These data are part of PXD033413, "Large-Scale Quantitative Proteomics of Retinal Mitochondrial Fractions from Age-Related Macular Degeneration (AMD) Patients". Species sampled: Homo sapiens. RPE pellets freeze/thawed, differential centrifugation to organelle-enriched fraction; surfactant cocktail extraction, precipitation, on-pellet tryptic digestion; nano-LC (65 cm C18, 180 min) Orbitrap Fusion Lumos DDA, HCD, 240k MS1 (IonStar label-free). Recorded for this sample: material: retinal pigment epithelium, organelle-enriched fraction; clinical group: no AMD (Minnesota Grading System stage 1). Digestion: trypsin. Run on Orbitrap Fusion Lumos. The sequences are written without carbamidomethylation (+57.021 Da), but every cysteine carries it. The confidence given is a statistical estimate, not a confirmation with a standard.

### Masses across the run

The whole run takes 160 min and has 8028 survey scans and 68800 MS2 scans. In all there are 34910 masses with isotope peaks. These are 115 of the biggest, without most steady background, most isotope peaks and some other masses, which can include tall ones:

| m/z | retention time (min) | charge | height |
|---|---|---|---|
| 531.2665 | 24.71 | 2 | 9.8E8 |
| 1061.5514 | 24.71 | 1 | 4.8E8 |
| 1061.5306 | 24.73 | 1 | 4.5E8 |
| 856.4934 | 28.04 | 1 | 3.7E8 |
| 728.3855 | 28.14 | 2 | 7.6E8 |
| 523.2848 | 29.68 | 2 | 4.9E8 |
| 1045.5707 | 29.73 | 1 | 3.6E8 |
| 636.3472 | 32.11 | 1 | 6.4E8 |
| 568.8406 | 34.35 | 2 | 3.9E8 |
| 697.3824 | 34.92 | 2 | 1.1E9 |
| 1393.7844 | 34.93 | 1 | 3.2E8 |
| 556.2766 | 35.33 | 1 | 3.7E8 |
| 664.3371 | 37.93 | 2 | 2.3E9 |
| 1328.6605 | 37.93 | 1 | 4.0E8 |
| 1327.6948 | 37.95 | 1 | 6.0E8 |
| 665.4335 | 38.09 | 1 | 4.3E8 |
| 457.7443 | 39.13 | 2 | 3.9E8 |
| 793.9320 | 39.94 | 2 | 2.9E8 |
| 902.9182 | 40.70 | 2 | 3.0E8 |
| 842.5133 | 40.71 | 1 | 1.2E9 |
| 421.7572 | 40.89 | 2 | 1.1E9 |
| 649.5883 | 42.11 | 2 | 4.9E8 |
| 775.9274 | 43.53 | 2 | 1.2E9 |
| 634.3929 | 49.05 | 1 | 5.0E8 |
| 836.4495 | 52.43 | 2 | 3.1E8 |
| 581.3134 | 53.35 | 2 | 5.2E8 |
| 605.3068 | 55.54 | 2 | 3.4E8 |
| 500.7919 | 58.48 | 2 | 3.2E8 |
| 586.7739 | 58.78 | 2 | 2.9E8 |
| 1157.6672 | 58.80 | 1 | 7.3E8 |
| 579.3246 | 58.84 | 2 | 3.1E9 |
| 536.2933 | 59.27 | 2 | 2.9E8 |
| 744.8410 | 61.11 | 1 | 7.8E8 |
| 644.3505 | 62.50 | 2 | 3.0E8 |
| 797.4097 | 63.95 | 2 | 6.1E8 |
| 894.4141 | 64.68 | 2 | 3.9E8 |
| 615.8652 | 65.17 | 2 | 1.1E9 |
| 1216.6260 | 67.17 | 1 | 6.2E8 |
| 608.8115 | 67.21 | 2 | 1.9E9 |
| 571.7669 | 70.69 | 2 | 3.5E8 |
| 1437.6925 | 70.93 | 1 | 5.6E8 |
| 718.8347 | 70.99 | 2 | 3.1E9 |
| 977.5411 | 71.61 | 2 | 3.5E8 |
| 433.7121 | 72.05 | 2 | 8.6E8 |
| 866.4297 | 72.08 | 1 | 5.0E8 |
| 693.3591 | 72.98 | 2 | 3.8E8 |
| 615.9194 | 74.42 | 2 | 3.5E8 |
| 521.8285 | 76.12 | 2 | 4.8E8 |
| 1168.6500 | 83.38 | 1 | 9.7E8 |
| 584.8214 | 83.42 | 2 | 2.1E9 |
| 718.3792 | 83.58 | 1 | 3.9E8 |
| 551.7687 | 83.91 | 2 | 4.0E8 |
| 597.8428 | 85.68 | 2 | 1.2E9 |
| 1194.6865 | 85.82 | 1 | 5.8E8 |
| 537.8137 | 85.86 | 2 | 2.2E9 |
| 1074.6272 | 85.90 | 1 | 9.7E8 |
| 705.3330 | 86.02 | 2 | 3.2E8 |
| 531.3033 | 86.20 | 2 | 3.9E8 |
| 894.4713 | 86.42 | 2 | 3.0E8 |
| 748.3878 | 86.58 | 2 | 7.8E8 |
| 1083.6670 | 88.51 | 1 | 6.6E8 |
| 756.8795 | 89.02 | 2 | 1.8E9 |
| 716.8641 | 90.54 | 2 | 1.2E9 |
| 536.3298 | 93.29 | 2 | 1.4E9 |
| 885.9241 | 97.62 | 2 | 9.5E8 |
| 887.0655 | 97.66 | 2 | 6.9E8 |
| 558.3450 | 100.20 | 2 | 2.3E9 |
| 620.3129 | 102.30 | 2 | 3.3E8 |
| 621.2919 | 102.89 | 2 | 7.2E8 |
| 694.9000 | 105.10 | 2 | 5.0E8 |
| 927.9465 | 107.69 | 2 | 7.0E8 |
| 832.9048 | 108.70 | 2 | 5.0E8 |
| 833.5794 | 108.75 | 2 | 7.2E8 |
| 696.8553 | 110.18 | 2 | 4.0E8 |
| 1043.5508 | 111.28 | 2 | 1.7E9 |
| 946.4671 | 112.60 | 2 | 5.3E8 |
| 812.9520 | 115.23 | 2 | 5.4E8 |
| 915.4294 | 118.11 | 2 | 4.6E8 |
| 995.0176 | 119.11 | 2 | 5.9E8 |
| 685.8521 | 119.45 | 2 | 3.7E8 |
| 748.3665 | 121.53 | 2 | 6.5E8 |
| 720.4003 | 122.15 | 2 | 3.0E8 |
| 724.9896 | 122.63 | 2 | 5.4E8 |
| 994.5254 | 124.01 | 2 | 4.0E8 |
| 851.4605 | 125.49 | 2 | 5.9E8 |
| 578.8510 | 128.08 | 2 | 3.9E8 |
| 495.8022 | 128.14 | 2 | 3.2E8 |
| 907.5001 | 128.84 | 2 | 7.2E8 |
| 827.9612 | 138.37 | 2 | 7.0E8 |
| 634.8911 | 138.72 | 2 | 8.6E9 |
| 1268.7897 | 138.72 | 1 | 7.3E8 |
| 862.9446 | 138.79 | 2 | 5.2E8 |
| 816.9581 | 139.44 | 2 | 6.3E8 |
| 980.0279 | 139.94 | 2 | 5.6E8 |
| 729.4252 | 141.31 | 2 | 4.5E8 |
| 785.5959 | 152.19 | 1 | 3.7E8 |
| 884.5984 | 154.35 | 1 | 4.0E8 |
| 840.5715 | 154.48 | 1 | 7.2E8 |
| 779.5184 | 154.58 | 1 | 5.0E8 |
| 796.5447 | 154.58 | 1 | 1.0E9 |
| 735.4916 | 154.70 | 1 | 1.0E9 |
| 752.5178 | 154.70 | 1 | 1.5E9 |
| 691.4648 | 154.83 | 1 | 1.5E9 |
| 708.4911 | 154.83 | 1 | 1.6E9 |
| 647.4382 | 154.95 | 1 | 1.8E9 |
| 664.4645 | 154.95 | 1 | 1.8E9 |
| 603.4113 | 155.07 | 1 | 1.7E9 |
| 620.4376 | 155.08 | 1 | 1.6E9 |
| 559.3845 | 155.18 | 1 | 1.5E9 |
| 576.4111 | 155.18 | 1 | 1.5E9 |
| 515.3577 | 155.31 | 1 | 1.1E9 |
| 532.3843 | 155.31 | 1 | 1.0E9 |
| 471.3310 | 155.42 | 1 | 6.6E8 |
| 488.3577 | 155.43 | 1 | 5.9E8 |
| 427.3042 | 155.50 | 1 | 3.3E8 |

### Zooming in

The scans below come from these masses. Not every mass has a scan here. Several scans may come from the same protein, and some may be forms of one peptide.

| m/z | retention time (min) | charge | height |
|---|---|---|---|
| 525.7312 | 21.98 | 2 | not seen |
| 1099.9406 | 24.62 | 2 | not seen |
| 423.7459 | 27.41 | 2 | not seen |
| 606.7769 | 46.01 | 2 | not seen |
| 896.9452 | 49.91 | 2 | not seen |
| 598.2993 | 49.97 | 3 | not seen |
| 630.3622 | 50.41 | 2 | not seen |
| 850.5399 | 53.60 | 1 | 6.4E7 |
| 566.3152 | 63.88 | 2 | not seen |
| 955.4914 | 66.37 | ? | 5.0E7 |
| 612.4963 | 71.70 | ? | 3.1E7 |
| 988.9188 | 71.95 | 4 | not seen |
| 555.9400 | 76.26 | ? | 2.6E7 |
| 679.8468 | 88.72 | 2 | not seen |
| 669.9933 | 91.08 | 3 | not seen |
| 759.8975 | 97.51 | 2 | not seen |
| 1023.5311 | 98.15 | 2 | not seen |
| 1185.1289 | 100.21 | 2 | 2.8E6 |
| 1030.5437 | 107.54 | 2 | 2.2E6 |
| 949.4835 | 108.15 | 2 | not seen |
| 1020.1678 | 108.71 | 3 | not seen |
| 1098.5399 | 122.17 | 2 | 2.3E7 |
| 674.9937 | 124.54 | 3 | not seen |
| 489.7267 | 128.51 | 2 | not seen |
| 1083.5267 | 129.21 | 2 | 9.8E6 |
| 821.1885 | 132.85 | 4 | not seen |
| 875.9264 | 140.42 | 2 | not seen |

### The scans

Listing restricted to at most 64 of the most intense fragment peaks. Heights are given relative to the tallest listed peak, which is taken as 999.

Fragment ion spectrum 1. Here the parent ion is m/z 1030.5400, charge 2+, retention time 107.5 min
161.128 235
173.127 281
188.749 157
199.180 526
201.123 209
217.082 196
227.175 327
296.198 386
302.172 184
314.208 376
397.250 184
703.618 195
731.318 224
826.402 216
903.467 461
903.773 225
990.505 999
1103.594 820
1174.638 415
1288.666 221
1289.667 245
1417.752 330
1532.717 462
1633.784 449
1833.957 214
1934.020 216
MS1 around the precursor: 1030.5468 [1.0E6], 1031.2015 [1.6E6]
Peptide candidates:
1. LISLTDENALSGNE(+14.02)ELTVK (low, 40%)
2. LISLTDENALSGNEE(+14.02)LTVK (low, 40%)
3. another sequence or form (very low, 20%)
Protein: Endoplasmin (HSP90B1, P14625)
Annotated peaks (best match):
* 173.127 = internal IS-CO
* 199.180 = a2
* 201.123 = internal IS
* 217.082 = internal TD
* 227.175 = b2
* 296.198 = b3-H2O
* 302.172 = internal SLT
* 314.208 = b3
* 903.467 = y8
* 990.505 = y9
* 1103.594 = y10
* 1174.638 = y11
* 1288.666 = y12
* 1289.667 = y12 iso1
* 1532.717 = y14
* 1633.784 = y15

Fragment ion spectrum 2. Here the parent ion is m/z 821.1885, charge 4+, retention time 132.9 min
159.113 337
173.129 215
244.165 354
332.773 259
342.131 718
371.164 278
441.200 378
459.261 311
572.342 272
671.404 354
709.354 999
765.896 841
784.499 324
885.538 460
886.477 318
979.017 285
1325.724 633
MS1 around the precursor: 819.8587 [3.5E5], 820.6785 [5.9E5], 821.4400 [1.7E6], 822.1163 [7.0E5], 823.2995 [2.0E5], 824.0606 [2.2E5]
Peptide candidates:
1. SVSLEGVSHHAAIEILQNAPEDVTLVISQPK (fairly high, 90%)
Protein: Tyrosine-protein phosphatase non-receptor type 13 (PTPN13, Q12923)
Annotated peaks:
* 159.113 = a2
* 244.165 = y2
* 342.131 = internal PED
* 441.200 = internal PEDV
* 459.261 = y4
* 572.342 = y5
* 671.404 = y6
* 709.354 = b14++
* 765.896 = b15++
* 784.499 = y7
* 885.538 = y8
* 886.477 = b17++
* 979.017 = b19++
* 1325.724 = y12

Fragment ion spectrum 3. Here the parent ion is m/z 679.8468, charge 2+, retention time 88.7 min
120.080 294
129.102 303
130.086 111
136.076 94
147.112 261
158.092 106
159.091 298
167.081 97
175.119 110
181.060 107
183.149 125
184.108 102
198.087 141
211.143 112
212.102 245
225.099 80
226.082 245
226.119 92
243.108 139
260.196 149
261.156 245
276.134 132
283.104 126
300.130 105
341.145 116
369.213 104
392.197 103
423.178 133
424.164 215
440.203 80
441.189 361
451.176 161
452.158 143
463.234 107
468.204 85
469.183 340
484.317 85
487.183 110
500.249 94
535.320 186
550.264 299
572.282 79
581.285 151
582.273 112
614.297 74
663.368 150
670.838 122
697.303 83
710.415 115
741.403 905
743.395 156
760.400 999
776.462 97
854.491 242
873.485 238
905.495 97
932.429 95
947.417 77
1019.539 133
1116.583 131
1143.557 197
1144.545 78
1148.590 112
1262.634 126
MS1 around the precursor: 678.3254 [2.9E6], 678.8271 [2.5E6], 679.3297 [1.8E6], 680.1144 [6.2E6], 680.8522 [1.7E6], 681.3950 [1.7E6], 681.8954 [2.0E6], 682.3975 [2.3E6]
Peptide candidates:
1. QNGWLPISAMNK (high, 99%)
Protein: NADH dehydrogenase [ubiquinone] flavoprotein 2, mitochondrial (NDUFV2, P19404)
Annotated peaks:
* 129.102 = y1-H2O
* 130.086 = y1-NH3
* 147.112 = y1
* 159.091 = immonium W
* 225.099 = b2-H2O
* 226.082 = b2-NH3
* 243.108 = b2
* 261.156 = y2
* 283.104 = b3-NH3
* 300.130 = b3
* 369.213 = internal PISA
* 392.197 = y3
* 463.234 = y4
* 469.183 = b4-NH3
* 500.249 = internal PISAM
* 550.264 = y5
* 581.285 = b5-H2O
* 614.297 = internal PISAMN
* 670.838 = p-H2O++
* 760.400 = y7
* 873.485 = y8
* 1116.583 = y10

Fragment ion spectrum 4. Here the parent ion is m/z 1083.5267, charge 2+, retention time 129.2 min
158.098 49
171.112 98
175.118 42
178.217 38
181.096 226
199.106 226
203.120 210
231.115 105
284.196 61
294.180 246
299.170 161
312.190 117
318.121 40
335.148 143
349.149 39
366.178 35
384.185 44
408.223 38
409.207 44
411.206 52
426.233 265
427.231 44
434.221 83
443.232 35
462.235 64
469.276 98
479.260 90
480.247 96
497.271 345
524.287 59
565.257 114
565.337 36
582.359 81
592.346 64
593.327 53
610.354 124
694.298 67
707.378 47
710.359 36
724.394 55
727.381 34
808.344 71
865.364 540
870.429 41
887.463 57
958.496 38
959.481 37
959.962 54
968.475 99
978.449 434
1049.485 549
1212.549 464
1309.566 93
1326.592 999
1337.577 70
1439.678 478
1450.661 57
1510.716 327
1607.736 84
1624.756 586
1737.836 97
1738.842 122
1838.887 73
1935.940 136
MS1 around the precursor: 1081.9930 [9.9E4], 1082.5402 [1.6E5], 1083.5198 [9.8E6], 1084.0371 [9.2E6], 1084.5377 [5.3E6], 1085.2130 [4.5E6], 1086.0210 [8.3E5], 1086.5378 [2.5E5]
Peptide candidates:
1. MVPTINAINYALGNEMVCR (high, 99%)
Protein: RPE-retinal G protein-coupled receptor (RGR, P47804)
Annotated peaks:
* 171.112 = internal LG
* 175.118 = y1
* 181.096 = internal PT-H2O
* 199.106 = internal PT
* 203.120 = a2
* 231.115 = b2
* 294.180 = internal PTI-H2O
* 299.170 = internal INA
* 312.190 = internal PTI
* 318.121 = y2-NH3
* 335.148 = y2
* 349.149 = internal NYA
* 411.206 = b4-H2O
* 426.233 = internal PTIN
* 434.221 = y3
* 462.235 = internal AINY
* 497.271 = internal PTINA
* 524.287 = b5-H2O
* 565.257 = y4
* 610.354 = internal PTINAI
* 694.298 = y5
* 710.359 = b7-NH3
* 727.381 = b7
* 808.344 = y6
* 865.364 = y7
* 959.962 = y17-NH3++
* 968.475 = y17++
* 978.449 = y8
* 1049.485 = y9
* 1212.549 = y10
* 1309.566 = y11-NH3
* 1326.592 = y11
* 1439.678 = y12
* 1510.716 = y13
* 1607.736 = y14-NH3
* 1624.756 = y14
* 1737.836 = y15
* 1738.842 = y15 iso1
* 1838.887 = y16
* 1935.940 = y17

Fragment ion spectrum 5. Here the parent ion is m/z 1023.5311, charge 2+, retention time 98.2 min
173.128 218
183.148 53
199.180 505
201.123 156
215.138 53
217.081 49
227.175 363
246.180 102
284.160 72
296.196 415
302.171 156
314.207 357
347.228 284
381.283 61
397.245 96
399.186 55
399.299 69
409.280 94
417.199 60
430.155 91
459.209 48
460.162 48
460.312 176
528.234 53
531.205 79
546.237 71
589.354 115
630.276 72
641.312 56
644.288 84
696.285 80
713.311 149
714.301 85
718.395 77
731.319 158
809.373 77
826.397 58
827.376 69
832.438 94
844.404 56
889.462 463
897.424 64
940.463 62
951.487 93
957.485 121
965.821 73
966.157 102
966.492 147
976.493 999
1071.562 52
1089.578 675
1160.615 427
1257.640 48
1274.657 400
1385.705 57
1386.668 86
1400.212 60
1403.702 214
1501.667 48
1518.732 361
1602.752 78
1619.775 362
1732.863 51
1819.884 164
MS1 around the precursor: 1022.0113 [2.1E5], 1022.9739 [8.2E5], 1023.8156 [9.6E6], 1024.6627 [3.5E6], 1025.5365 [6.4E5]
Peptide candidates:
1. LISLTDENALSGNEELTVK (high, 99%)
Protein: Endoplasmin (HSP90B1, P14625)
Annotated peaks:
* 173.128 = internal IS-CO
* 199.180 = a2
* 201.123 = internal IS
* 215.138 = internal LT
* 217.081 = internal TD
* 227.175 = b2
* 246.180 = y2
* 284.160 = internal SLT-H2O
* 296.196 = b3-H2O
* 302.171 = internal SLT
* 314.207 = b3
* 347.228 = y3
* 409.280 = b4-H2O
* 417.199 = internal SLTD
* 430.155 = internal DENA
* 459.209 = internal LTDE
* 460.312 = y4
* 589.354 = y5
* 718.395 = y6
* 832.438 = y7
* 889.462 = y8
* 940.463 = b9-NH3
* 957.485 = b9
* 976.493 = y9
* 1071.562 = y10-H2O
* 1089.578 = y10
* 1160.615 = y11
* 1257.640 = y12-NH3
* 1274.657 = y12
* 1385.705 = y13-H2O
* 1386.668 = y13-NH3
* 1403.702 = y13
* 1518.732 = y14
* 1602.752 = y15-NH3
* 1619.775 = y15
* 1732.863 = y16
* 1819.884 = y17

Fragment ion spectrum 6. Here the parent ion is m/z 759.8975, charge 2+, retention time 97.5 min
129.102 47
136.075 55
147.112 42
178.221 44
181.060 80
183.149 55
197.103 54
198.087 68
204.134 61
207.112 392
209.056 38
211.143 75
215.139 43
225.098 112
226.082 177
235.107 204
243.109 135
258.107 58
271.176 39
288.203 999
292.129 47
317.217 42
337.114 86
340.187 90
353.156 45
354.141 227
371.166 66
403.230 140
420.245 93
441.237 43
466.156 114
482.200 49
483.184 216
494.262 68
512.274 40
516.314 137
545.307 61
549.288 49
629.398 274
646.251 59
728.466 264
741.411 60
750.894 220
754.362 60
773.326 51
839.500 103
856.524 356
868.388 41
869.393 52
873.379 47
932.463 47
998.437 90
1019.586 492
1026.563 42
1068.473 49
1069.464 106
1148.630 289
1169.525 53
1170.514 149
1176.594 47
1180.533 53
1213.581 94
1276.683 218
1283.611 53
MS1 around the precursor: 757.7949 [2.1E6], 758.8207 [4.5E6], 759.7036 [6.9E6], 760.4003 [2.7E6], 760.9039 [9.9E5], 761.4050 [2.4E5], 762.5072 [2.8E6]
Peptide candidates:
1. QNQEYQVLLDVR(+14.02) (fairly high, 90%)
Annotated peaks:
* 136.075 = immonium Y
* 225.098 = b2-H2O
* 226.082 = b2-NH3
* 243.109 = b2
* 258.107 = internal QE
* 271.176 = y2-NH3
* 288.203 = y2
* 292.129 = internal YQ
* 353.156 = b3-H2O
* 354.141 = b3-NH3
* 371.166 = b3
* 403.230 = y3
* 482.200 = b4-H2O
* 483.184 = b4-NH3
* 516.314 = y4
* 629.398 = y5
* 646.251 = b5-NH3
* 728.466 = y6
* 750.894 = p-H2O++
* 773.326 = b6-H2O
* 839.500 = y7-NH3
* 856.524 = y7
* 873.379 = b7-NH3
* 1019.586 = y8
* 1148.630 = y9
* 1213.581 = b10-H2O
* 1276.683 = y10

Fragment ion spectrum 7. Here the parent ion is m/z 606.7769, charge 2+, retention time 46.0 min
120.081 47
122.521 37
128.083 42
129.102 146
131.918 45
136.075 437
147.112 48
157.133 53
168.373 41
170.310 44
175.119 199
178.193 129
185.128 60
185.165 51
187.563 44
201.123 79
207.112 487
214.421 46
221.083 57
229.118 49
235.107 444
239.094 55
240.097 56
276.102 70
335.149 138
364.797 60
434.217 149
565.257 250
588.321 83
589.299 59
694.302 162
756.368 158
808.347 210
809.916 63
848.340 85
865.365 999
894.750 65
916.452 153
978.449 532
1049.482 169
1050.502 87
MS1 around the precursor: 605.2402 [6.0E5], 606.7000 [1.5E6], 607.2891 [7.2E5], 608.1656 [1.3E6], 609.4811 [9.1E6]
Compared with scan 4, the neutral mass is about 953.50 Da lighter. Shared peaks include scan 4's y2, y3, y4, y5, y6, y7, y8 and y9.
Peptide candidates:
1. YALGNEMVCR (high, 99%)
Protein: RPE-retinal G protein-coupled receptor (RGR, P47804)
Annotated peaks:
* 136.075 = immonium Y
* 157.133 = internal AL-CO
* 175.119 = y1
* 185.128 = internal AL
* 207.112 = a2
* 235.107 = b2
* 335.149 = y2
* 434.217 = y3
* 565.257 = y4
* 694.302 = y5
* 808.347 = y6
* 848.340 = y7-NH3
* 865.365 = y7
* 978.449 = y8
* 1049.482 = y9

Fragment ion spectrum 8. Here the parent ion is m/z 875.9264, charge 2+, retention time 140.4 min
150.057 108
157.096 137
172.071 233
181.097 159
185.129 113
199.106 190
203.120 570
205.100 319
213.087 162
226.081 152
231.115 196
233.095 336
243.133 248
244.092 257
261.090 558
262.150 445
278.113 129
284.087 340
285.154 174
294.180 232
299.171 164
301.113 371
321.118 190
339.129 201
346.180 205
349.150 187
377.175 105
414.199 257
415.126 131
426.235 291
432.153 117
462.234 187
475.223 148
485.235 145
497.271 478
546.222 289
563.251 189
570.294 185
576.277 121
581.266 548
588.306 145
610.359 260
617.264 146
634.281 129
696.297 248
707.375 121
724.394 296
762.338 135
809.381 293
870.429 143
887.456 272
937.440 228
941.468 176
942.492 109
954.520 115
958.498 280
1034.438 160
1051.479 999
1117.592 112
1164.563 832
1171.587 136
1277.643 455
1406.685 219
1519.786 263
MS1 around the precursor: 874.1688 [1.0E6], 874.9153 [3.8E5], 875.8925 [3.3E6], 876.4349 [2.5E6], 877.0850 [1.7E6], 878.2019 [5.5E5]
Compared with scan 4, the neutral mass is about 415.20 Da lighter. Shared peaks include scan 4's b2. Shifted by that mass: scan 4's y4 to 150.057 (y1 here), y8 to 563.251 (y5 here), y9 to 634.281 (y6 here).
Peptide candidates:
1. MVPTINAINYALGNEM (medium, 75%)
2. another sequence or form (very low, 25%)
Protein: RPE-retinal G protein-coupled receptor (RGR, P47804), if the peptide is right
Annotated peaks:
* 150.057 = y1
* 203.120 = a2
* 231.115 = b2
* 261.090 = y2-H2O
* 432.153 = y4-H2O
* 546.222 = y5-NH3
* 563.251 = y5
* 617.264 = y6-NH3
* 634.281 = y6
* 954.520 = b9
* 1117.592 = b10
* 1171.587 = b11-NH3
* 1406.685 = y13-NH3

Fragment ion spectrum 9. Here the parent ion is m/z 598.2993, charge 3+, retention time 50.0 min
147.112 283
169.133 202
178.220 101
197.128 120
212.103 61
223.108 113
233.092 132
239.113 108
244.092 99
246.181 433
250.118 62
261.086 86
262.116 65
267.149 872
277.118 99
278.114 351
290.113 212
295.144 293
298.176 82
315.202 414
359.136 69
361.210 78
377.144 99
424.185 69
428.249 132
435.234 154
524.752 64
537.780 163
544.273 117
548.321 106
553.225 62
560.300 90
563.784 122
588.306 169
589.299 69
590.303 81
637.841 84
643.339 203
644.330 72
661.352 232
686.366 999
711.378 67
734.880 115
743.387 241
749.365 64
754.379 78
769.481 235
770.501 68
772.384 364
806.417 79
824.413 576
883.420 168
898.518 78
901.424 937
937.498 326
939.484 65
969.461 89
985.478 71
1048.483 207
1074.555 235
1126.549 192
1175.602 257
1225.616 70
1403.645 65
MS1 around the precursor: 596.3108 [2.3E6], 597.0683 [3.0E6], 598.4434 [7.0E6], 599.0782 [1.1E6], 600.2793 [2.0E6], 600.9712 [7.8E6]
Peptide candidates:
1. GSYNPVTHIYTAQDVK (high, 99%)
Protein: Beta-hexosaminidase subunit alpha (HEXA, P06865)
Annotated peaks:
* 147.112 = y1
* 169.133 = internal PV-CO
* 197.128 = internal PV
* 212.103 = internal NP
* 239.113 = internal TH
* 244.092 = internal QD
* 246.181 = y2
* 250.118 = internal YN-CO
* 278.114 = internal YN
* 290.113 = b3-H2O
* 298.176 = internal PVT
* 361.210 = y3
* 435.234 = internal PVTH
* 537.780 = y9++
* 548.321 = internal PVTHI
* 560.300 = y5
* 588.306 = y10++
* 637.841 = y11++
* 643.339 = y6-H2O
* 644.330 = y6-NH3
* 661.352 = y6
* 686.366 = y12++
* 711.378 = internal PVTHIY
* 734.880 = y13-NH3++
* 743.387 = y13++
* 824.413 = y7
* 937.498 = y8
* 1074.555 = y9
* 1175.602 = y10

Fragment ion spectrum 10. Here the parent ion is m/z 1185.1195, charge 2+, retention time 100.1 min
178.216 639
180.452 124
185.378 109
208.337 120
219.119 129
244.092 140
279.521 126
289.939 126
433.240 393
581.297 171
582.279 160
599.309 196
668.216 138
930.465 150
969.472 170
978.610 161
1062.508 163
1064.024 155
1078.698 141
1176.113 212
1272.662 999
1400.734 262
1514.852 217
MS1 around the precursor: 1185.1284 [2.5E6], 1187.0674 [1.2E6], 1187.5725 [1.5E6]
Peptide candidates:
1. ELENLQELKPLDQCLIGQTK (fairly high, 90%)
Protein: Tyrosine-protein phosphatase non-receptor type 13 (PTPN13, Q12923)
Annotated peaks:
* 244.092 = internal EN
* 433.240 = y4
* 581.297 = b5-H2O
* 582.279 = b5-NH3
* 599.309 = b5
* 930.465 = y8-NH3
* 969.472 = b8
* 1062.508 = y9
* 1176.113 = p-H2O++
* 1272.662 = y11
* 1400.734 = y12

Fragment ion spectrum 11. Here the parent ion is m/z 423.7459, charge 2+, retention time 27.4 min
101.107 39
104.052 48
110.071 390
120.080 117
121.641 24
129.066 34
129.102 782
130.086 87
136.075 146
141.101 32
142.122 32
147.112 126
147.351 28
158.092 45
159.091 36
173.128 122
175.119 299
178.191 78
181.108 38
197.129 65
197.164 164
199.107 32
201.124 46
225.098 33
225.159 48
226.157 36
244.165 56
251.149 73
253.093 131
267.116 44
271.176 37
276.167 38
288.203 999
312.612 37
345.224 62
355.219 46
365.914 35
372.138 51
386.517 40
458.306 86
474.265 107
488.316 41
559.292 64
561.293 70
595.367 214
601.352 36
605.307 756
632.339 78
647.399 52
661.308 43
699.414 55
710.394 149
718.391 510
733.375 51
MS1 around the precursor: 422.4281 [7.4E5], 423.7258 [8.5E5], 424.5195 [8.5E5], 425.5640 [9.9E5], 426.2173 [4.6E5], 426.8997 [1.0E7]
Peptide candidates:
1. KIMADIR (high, 99%)
Protein: Keratin, type I cytoskeletal 18 (KRT18, P05783) (or a close relative)
Annotated peaks:
* 101.107 = a1
* 104.052 = immonium M
* 158.092 = y1-NH3
* 175.119 = y1
* 225.159 = b2-NH3
* 271.176 = y2-NH3
* 288.203 = y2
* 355.219 = b3-H2O
* 474.265 = y4
* 559.292 = b5
* 605.307 = y5
* 718.391 = y6

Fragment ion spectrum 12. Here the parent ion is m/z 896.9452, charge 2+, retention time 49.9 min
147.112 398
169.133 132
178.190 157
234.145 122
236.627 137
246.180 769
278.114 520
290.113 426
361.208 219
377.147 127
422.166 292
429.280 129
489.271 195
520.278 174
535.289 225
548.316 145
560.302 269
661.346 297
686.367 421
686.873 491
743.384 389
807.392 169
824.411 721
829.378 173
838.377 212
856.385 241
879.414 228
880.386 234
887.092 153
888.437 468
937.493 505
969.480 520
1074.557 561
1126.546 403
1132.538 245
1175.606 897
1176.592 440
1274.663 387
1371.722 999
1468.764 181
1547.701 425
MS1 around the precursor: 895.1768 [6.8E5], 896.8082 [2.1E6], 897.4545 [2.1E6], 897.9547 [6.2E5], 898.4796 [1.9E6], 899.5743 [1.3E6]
Same neutral mass as scan 9, in a different charge state and at about the same time. Recurring here: scan 9's y5, y6, y7, y8, y9, y10, y12++ and y13++.
Peptide candidates:
1. GSYNPVTHIYTAQDVK (high, 99%)
Protein: Beta-hexosaminidase subunit alpha (HEXA, P06865)
Annotated peaks:
* 147.112 = y1
* 246.180 = y2
* 278.114 = internal YN
* 290.113 = b3-H2O
* 361.208 = y3
* 422.166 = b4
* 489.271 = y4
* 548.316 = internal PVTHI
* 560.302 = y5
* 661.346 = y6
* 686.367 = y12++
* 686.873 = y12++ iso1
* 743.384 = y13++
* 807.392 = y7-NH3
* 824.411 = y7
* 838.377 = b8-H2O
* 856.385 = b8
* 888.437 = p-NH3++
* 937.493 = y8
* 969.480 = b9
* 1074.557 = y9
* 1132.538 = b10
* 1175.606 = y10
* 1274.663 = y11
* 1371.722 = y12
* 1468.764 = y13-NH3
* 1547.701 = b14

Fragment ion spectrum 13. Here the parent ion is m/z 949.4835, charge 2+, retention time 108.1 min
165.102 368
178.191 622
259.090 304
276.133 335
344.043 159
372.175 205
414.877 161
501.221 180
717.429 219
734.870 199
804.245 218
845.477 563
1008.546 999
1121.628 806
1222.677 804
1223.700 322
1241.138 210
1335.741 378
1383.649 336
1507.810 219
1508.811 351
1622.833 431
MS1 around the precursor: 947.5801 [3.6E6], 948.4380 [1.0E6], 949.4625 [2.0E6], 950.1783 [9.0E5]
Peptide candidates:
1. FQDGDLTLYQSNTILR(+14.02) (medium, 80%)
2. another sequence or form (very low, 20%)
Protein: Glutathione S-transferase P (GSTP1, P09211), if the peptide is right
Annotated peaks:
* 276.133 = b2
* 717.429 = y6
* 845.477 = y7
* 1008.546 = y8
* 1121.628 = y9
* 1222.677 = y10
* 1507.810 = y13
* 1508.811 = y13 iso1
* 1622.833 = y14

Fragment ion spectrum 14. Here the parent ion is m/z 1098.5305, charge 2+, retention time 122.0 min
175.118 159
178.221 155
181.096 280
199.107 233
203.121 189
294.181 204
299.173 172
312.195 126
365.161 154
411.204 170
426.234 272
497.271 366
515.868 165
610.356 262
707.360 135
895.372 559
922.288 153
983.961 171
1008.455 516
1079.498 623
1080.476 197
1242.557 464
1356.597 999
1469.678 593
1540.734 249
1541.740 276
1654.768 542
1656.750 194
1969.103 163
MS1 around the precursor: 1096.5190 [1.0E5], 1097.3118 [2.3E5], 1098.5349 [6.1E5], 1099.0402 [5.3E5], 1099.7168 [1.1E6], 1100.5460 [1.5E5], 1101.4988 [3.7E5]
Against scan 4, this peptide measures about 30.01 Da heavier. The peaks in common include that scan's y1. Moved by the same mass: scan 4's y7 to 895.372, y8 to 1008.455, y9 to 1079.498, y10 to 1242.557, y11 to 1356.597.
Peptide candidates:
1. MVPTINAINYALGNE(+14.02)M(+15.99)VCR (medium, 80%)
2. another sequence or form (very low, 20%)
Protein: RPE-retinal G protein-coupled receptor (RGR, P47804), if the peptide is right
Annotated peaks:
* 175.118 = y1
* 181.096 = internal PT-H2O
* 199.107 = internal PT
* 203.121 = a2
* 299.173 = internal INA
* 411.204 = b4-H2O
* 426.234 = internal PTIN
* 497.271 = internal PTINA
* 610.356 = internal PTINAI
* 895.372 = y7
* 1008.455 = y8
* 1079.498 = y9
* 1242.557 = y10
* 1356.597 = y11
* 1469.678 = y12
* 1540.734 = y13
* 1541.740 = y13 iso1
* 1654.768 = y14

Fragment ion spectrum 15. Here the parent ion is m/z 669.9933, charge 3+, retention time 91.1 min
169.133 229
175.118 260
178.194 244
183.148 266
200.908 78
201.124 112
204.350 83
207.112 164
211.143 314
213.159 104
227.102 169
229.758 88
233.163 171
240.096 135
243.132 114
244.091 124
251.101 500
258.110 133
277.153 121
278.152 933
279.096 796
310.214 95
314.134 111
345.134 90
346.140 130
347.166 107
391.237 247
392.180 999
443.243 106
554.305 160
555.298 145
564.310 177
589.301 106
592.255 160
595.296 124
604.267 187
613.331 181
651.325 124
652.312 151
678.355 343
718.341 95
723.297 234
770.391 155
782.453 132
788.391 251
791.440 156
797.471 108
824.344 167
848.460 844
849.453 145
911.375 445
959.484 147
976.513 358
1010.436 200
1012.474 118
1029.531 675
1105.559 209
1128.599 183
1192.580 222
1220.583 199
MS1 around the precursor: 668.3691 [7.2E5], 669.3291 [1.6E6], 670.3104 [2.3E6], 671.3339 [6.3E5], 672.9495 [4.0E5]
Peptide candidates:
1. FAQEQIAPLVSTMDENSK (fairly high, 90%)
Protein: Short/branched chain specific acyl-CoA dehydrogenase, mitochondrial (ACADSB, P45954)
Annotated peaks:
* 347.166 = b3
* 592.255 = y5
* 604.267 = b5
* 723.297 = y6
* 770.391 = b7-H2O
* 788.391 = b7
* 824.344 = y7
* 911.375 = y8
* 1010.436 = y9
* 1220.583 = y11

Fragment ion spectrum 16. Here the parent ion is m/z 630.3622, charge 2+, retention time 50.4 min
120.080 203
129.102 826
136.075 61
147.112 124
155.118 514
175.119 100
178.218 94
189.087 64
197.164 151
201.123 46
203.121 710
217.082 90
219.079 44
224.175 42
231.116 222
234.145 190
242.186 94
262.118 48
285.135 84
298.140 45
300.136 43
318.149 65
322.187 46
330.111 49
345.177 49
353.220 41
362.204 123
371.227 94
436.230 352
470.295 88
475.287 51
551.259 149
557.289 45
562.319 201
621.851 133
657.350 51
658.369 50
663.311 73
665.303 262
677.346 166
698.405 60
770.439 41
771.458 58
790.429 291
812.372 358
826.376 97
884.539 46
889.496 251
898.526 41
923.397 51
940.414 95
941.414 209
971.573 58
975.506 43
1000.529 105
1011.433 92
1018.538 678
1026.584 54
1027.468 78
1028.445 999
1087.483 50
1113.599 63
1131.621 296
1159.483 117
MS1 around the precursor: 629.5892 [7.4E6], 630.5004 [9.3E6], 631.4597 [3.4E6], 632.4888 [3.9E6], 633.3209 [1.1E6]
Peptide candidates:
1. KIEVLDSLQSK (high, 99%)
Protein: Mitofusin-2 (MFN2, O95140)
Annotated peaks:
* 129.102 = y1-H2O
* 147.112 = y1
* 224.175 = b2-H2O
* 234.145 = y2
* 242.186 = b2
* 345.177 = y3-NH3
* 353.220 = b3-H2O
* 362.204 = y3
* 371.227 = b3
* 470.295 = b4
* 475.287 = y4
* 562.319 = y5
* 621.851 = p-NH3++
* 677.346 = y6
* 698.405 = b6
* 790.429 = y7
* 889.496 = y8
* 898.526 = b8
* 1000.529 = y9-H2O
* 1018.538 = y9
* 1026.584 = b9
* 1113.599 = b10
* 1131.621 = y10
Probable second peptide in the scan: ATFNYENCLK (2+), giving y5 663.311, y6 826.376, y7 940.414, y8 1087.483

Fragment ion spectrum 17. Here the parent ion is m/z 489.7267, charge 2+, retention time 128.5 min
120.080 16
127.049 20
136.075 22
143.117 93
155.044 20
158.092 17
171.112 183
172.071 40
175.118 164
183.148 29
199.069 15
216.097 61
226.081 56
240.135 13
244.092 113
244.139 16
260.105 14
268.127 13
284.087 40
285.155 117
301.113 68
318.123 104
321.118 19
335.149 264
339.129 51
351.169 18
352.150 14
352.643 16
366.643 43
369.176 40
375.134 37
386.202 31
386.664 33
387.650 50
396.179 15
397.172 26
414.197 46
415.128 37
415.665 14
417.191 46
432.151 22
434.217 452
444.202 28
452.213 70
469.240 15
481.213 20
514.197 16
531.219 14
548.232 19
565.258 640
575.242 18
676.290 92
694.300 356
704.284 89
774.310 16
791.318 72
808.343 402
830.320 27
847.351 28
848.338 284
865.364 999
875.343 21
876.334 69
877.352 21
Against scan 7, this peptide measures about 234.10 Da lighter. Shared peaks include scan 7's y1, y2, y3, y4, y5, y6 and y7.
Peptide candidates:
1. LGNEMVCR (high, 99%)
Protein: RPE-retinal G protein-coupled receptor (RGR, P47804)
Annotated peaks:
* 143.117 = a2
* 158.092 = y1-NH3
* 171.112 = b2
* 172.071 = internal GN
* 175.118 = y1
* 216.097 = internal NE-CO
* 226.081 = internal NE-H2O
* 244.092 = internal NE
* 260.105 = internal VC
* 268.127 = b3-NH3
* 285.155 = b3
* 301.113 = internal GNE
* 318.123 = y2-NH3
* 335.149 = y2
* 375.134 = internal NEM
* 386.202 = a4
* 397.172 = b4-NH3
* 414.197 = b4
* 417.191 = y3-NH3
* 432.151 = internal GNEM
* 434.217 = y3
* 481.213 = p-NH3++
* 548.232 = y4-NH3
* 565.258 = y4
* 676.290 = y5-H2O
* 694.300 = y5
* 791.318 = y6-NH3
* 808.343 = y6
* 847.351 = y7-H2O
* 848.338 = y7-NH3
* 865.364 = y7

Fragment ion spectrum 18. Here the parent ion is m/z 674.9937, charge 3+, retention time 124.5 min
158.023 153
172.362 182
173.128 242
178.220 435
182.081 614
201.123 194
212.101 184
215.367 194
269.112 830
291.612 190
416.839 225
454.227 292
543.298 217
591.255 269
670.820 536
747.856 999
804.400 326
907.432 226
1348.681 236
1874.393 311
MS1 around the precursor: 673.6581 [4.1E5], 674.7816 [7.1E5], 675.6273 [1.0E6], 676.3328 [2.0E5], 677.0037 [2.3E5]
Peptide candidates:
1. SLLHGDFHAFSAGPGLFSY (fairly high, 90%)
Protein: Amino acid transporter heavy chain SLC3A2 (SLC3A2, P08195)
Annotated peaks:
* 173.128 = a2
* 182.081 = y1
* 201.123 = b2
* 212.101 = internal GPG
* 269.112 = y2
* 454.227 = b8++
* 670.820 = b13++
* 747.856 = b15++
* 804.400 = b16++
* 907.432 = b8

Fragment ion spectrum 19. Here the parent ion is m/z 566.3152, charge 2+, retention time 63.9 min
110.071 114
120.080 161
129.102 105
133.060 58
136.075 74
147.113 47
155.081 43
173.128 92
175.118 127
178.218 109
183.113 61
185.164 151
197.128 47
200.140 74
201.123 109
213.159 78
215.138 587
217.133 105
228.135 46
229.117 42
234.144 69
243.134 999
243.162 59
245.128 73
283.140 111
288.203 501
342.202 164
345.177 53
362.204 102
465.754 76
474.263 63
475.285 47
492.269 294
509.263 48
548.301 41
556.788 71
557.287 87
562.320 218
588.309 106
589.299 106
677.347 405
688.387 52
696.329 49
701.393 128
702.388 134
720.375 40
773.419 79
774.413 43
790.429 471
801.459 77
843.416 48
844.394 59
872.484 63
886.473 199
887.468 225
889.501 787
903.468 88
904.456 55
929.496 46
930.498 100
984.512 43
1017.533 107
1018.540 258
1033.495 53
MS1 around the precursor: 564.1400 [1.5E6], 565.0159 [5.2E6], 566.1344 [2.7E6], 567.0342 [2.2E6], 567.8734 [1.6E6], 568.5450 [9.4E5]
Relative to scan 16, the neutral mass is about 128.09 Da lighter. Shared peaks include that scan's y2, y3, y4, y5, y6, y7, y8 and y9. Shifted by that mass: that scan's b3 to 243.134 (b2 here), b4 to 342.202 (b3 here).
Peptide candidates:
1. IEVLDSLQSK (high, 99%)
Protein: Mitofusin-2 (MFN2, O95140)
Annotated peaks:
* 129.102 = y1-H2O
* 147.113 = y1
* 173.128 = internal SL-CO
* 183.113 = internal SL-H2O
* 185.164 = internal VL-CO
* 201.123 = internal SL
* 213.159 = internal VL
* 215.138 = a2
* 229.117 = internal EV
* 234.144 = y2
* 243.134 = b2
* 342.202 = b3
* 345.177 = y3-NH3
* 362.204 = y3
* 475.285 = y4
* 562.320 = y5
* 677.347 = y6
* 790.429 = y7
* 889.501 = y8
* 1018.540 = y9

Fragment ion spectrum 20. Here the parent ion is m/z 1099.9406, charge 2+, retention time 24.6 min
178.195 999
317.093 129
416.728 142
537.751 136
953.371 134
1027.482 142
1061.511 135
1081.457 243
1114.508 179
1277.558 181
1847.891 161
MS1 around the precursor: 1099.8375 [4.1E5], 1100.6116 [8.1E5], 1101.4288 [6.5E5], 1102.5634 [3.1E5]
Peptide candidates:
1. GDSDMDEATYSSSQDHQTPK (low, 60%)
2. another sequence or form (low, 40%)
Protein: Tyrosine-protein phosphatase non-receptor type 13 (PTPN13, Q12923), if the peptide is right
Annotated peaks:
* 1027.482 = y9
* 1114.508 = y10
* 1277.558 = y11

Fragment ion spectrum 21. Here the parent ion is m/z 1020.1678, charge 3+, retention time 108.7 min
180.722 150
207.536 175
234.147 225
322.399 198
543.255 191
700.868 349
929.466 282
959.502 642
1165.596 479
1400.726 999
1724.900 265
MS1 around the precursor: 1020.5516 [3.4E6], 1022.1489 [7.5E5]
Peptide candidates:
1. NSPMAQTPPCHLPNIPGVTSPGTLIEDSK (low, 60%)
2. another sequence or form (low, 40%)
Protein: Eukaryotic translation initiation factor 4E-binding protein 2 (EIF4EBP2, Q13542), if the peptide is right
Annotated peaks:
* 234.147 = y2
* 700.868 = y14++
* 959.502 = y9
* 1400.726 = y14
* 1724.900 = y17

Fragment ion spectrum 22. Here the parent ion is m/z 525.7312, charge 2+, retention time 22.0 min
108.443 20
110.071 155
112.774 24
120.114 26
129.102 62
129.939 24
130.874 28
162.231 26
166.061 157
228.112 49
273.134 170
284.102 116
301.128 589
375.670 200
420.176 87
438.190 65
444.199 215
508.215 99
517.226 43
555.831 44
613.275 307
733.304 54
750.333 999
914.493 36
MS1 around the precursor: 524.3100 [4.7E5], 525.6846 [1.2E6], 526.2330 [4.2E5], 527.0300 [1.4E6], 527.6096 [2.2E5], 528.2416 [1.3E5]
Peptide candidates:
1. YHHYCTR(+14.02) (fairly high, 85%)
2. another sequence or form (very low, 15%)
Protein: RPE-retinal G protein-coupled receptor (RGR, P47804)
Annotated peaks:
* 110.071 = immonium H
* 273.134 = a2
* 301.128 = b2
* 375.670 = y5++
* 420.176 = b3-H2O
* 438.190 = b3
* 444.199 = y6++
* 613.275 = y4
* 733.304 = y5-NH3
* 750.333 = y5

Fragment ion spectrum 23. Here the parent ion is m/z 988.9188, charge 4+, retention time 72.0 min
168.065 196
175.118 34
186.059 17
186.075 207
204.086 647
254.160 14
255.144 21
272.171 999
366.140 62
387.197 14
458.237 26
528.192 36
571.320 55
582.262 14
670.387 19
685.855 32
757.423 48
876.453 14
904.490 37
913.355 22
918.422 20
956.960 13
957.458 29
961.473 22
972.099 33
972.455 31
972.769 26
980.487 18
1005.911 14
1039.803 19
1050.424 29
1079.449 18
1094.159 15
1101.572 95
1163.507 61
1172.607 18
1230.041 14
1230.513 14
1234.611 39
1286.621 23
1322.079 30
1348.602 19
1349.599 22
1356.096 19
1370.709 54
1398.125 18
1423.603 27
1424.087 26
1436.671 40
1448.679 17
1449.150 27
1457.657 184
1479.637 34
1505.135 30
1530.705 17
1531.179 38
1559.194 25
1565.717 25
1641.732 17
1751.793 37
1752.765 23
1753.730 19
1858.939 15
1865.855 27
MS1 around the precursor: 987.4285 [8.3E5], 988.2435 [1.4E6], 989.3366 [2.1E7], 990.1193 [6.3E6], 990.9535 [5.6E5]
Peptide candidates:
1. HNNDTQHIWESDSNEFSVIADPR, glycosylated (about 1241 Da of glycan, composition uncertain) (fairly high, 90%)
Protein: Endoplasmin (HSP90B1, P14625)
Annotated peaks:
* 168.065 = HexNAc-2H2O
* 175.118 = y1
* 186.075 = HexNAc-H2O
* 204.086 = HexNAc
* 254.160 = y2-H2O
* 255.144 = y2-NH3
* 272.171 = y2
* 366.140 = HexHexNAc
* 387.197 = y3
* 458.237 = y4
* 528.192 = Hex2HexNAc
* 571.320 = y5
* 670.387 = y6
* 757.423 = y7
* 904.490 = y8
* 972.099 = Y1+++
* 1039.803 = Y2+++
* 1234.611 = y11
* 1356.096 = Y0++
* 1436.671 = y13
* 1457.657 = Y1++
* 1559.194 = Y2++
* 1565.717 = y14
* 1751.793 = y15

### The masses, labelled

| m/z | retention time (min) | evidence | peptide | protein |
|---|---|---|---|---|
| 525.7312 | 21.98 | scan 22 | YHHYCTR(+14.02) | RGR |
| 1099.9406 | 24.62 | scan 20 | GDSDMDEATYSSSQDHQTPK (uncertain) | PTPN13, if the peptide is right |
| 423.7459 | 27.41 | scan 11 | KIMADIR | KRT18 (or a close relative) |
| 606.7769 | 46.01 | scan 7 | YALGNEMVCR | RGR |
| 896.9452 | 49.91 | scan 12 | GSYNPVTHIYTAQDVK | HEXA |
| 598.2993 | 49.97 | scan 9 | GSYNPVTHIYTAQDVK | HEXA |
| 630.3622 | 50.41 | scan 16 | KIEVLDSLQSK | MFN2 |
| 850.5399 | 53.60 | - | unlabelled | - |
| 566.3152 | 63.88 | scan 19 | IEVLDSLQSK | MFN2 |
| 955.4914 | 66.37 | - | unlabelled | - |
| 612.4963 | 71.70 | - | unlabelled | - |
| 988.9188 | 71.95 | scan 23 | HNNDTQHIWESDSNEFSVIADPR with an N-glycan of about 1241 Da, composition not settled | HSP90B1 |
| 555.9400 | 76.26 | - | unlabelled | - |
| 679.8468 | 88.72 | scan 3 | QNGWLPISAMNK | NDUFV2 |
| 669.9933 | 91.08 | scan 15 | FAQEQIAPLVSTMDENSK | ACADSB |
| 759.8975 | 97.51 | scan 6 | QNQEYQVLLDVR(+14.02) | - |
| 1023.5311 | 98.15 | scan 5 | LISLTDENALSGNEELTVK | HSP90B1 |
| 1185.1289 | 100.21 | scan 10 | ELENLQELKPLDQCLIGQTK | PTPN13 |
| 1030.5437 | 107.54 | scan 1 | LISLTDENALSGNE(+14.02)ELTVK (site uncertain) | HSP90B1 |
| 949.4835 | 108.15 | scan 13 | FQDGDLTLYQSNTILR(+14.02) (uncertain) | GSTP1, if the peptide is right |
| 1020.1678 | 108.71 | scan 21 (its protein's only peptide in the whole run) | NSPMAQTPPCHLPNIPGVTSPGTLIEDSK (uncertain) | EIF4EBP2, if the peptide is right (rests on one peptide) |
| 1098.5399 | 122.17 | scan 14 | MVPTINAINYALGNE(+14.02)M(+15.99)VCR (uncertain) | RGR, if the peptide is right |
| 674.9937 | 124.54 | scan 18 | SLLHGDFHAFSAGPGLFSY | SLC3A2 |
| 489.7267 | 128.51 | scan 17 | LGNEMVCR | RGR |
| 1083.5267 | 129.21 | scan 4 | MVPTINAINYALGNEMVCR | RGR |
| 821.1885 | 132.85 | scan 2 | SVSLEGVSHHAAIEILQNAPEDVTLVISQPK | PTPN13 |
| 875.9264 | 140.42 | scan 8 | MVPTINAINYALGNEM (uncertain) | RGR, if the peptide is right |

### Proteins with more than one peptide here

- Scans 1, 5 and 23: 2 peptides of Endoplasmin (HSP90B1, P14625). These scans cover residues 117-135 and 215-237 of its 803 residues.
- Scans 2 and 10: 2 peptides of Tyrosine-protein phosphatase non-receptor type 13 (PTPN13, Q12923). These scans cover residues 1149-1179 and 2216-2235 of its 2485 residues. Scan 20 may belong here too.
- Scans 4, 7, 17 and 22: 4 peptides of RPE-retinal G protein-coupled receptor (RGR, P47804). These scans cover residues 114-120 and 256-274 of its 291 residues. Scans 8 and 14 may belong here too.
- Scans 16 and 19: 2 peptides of Mitofusin-2 (MFN2, O95140). These scans cover residues 720-730 of its 757 residues.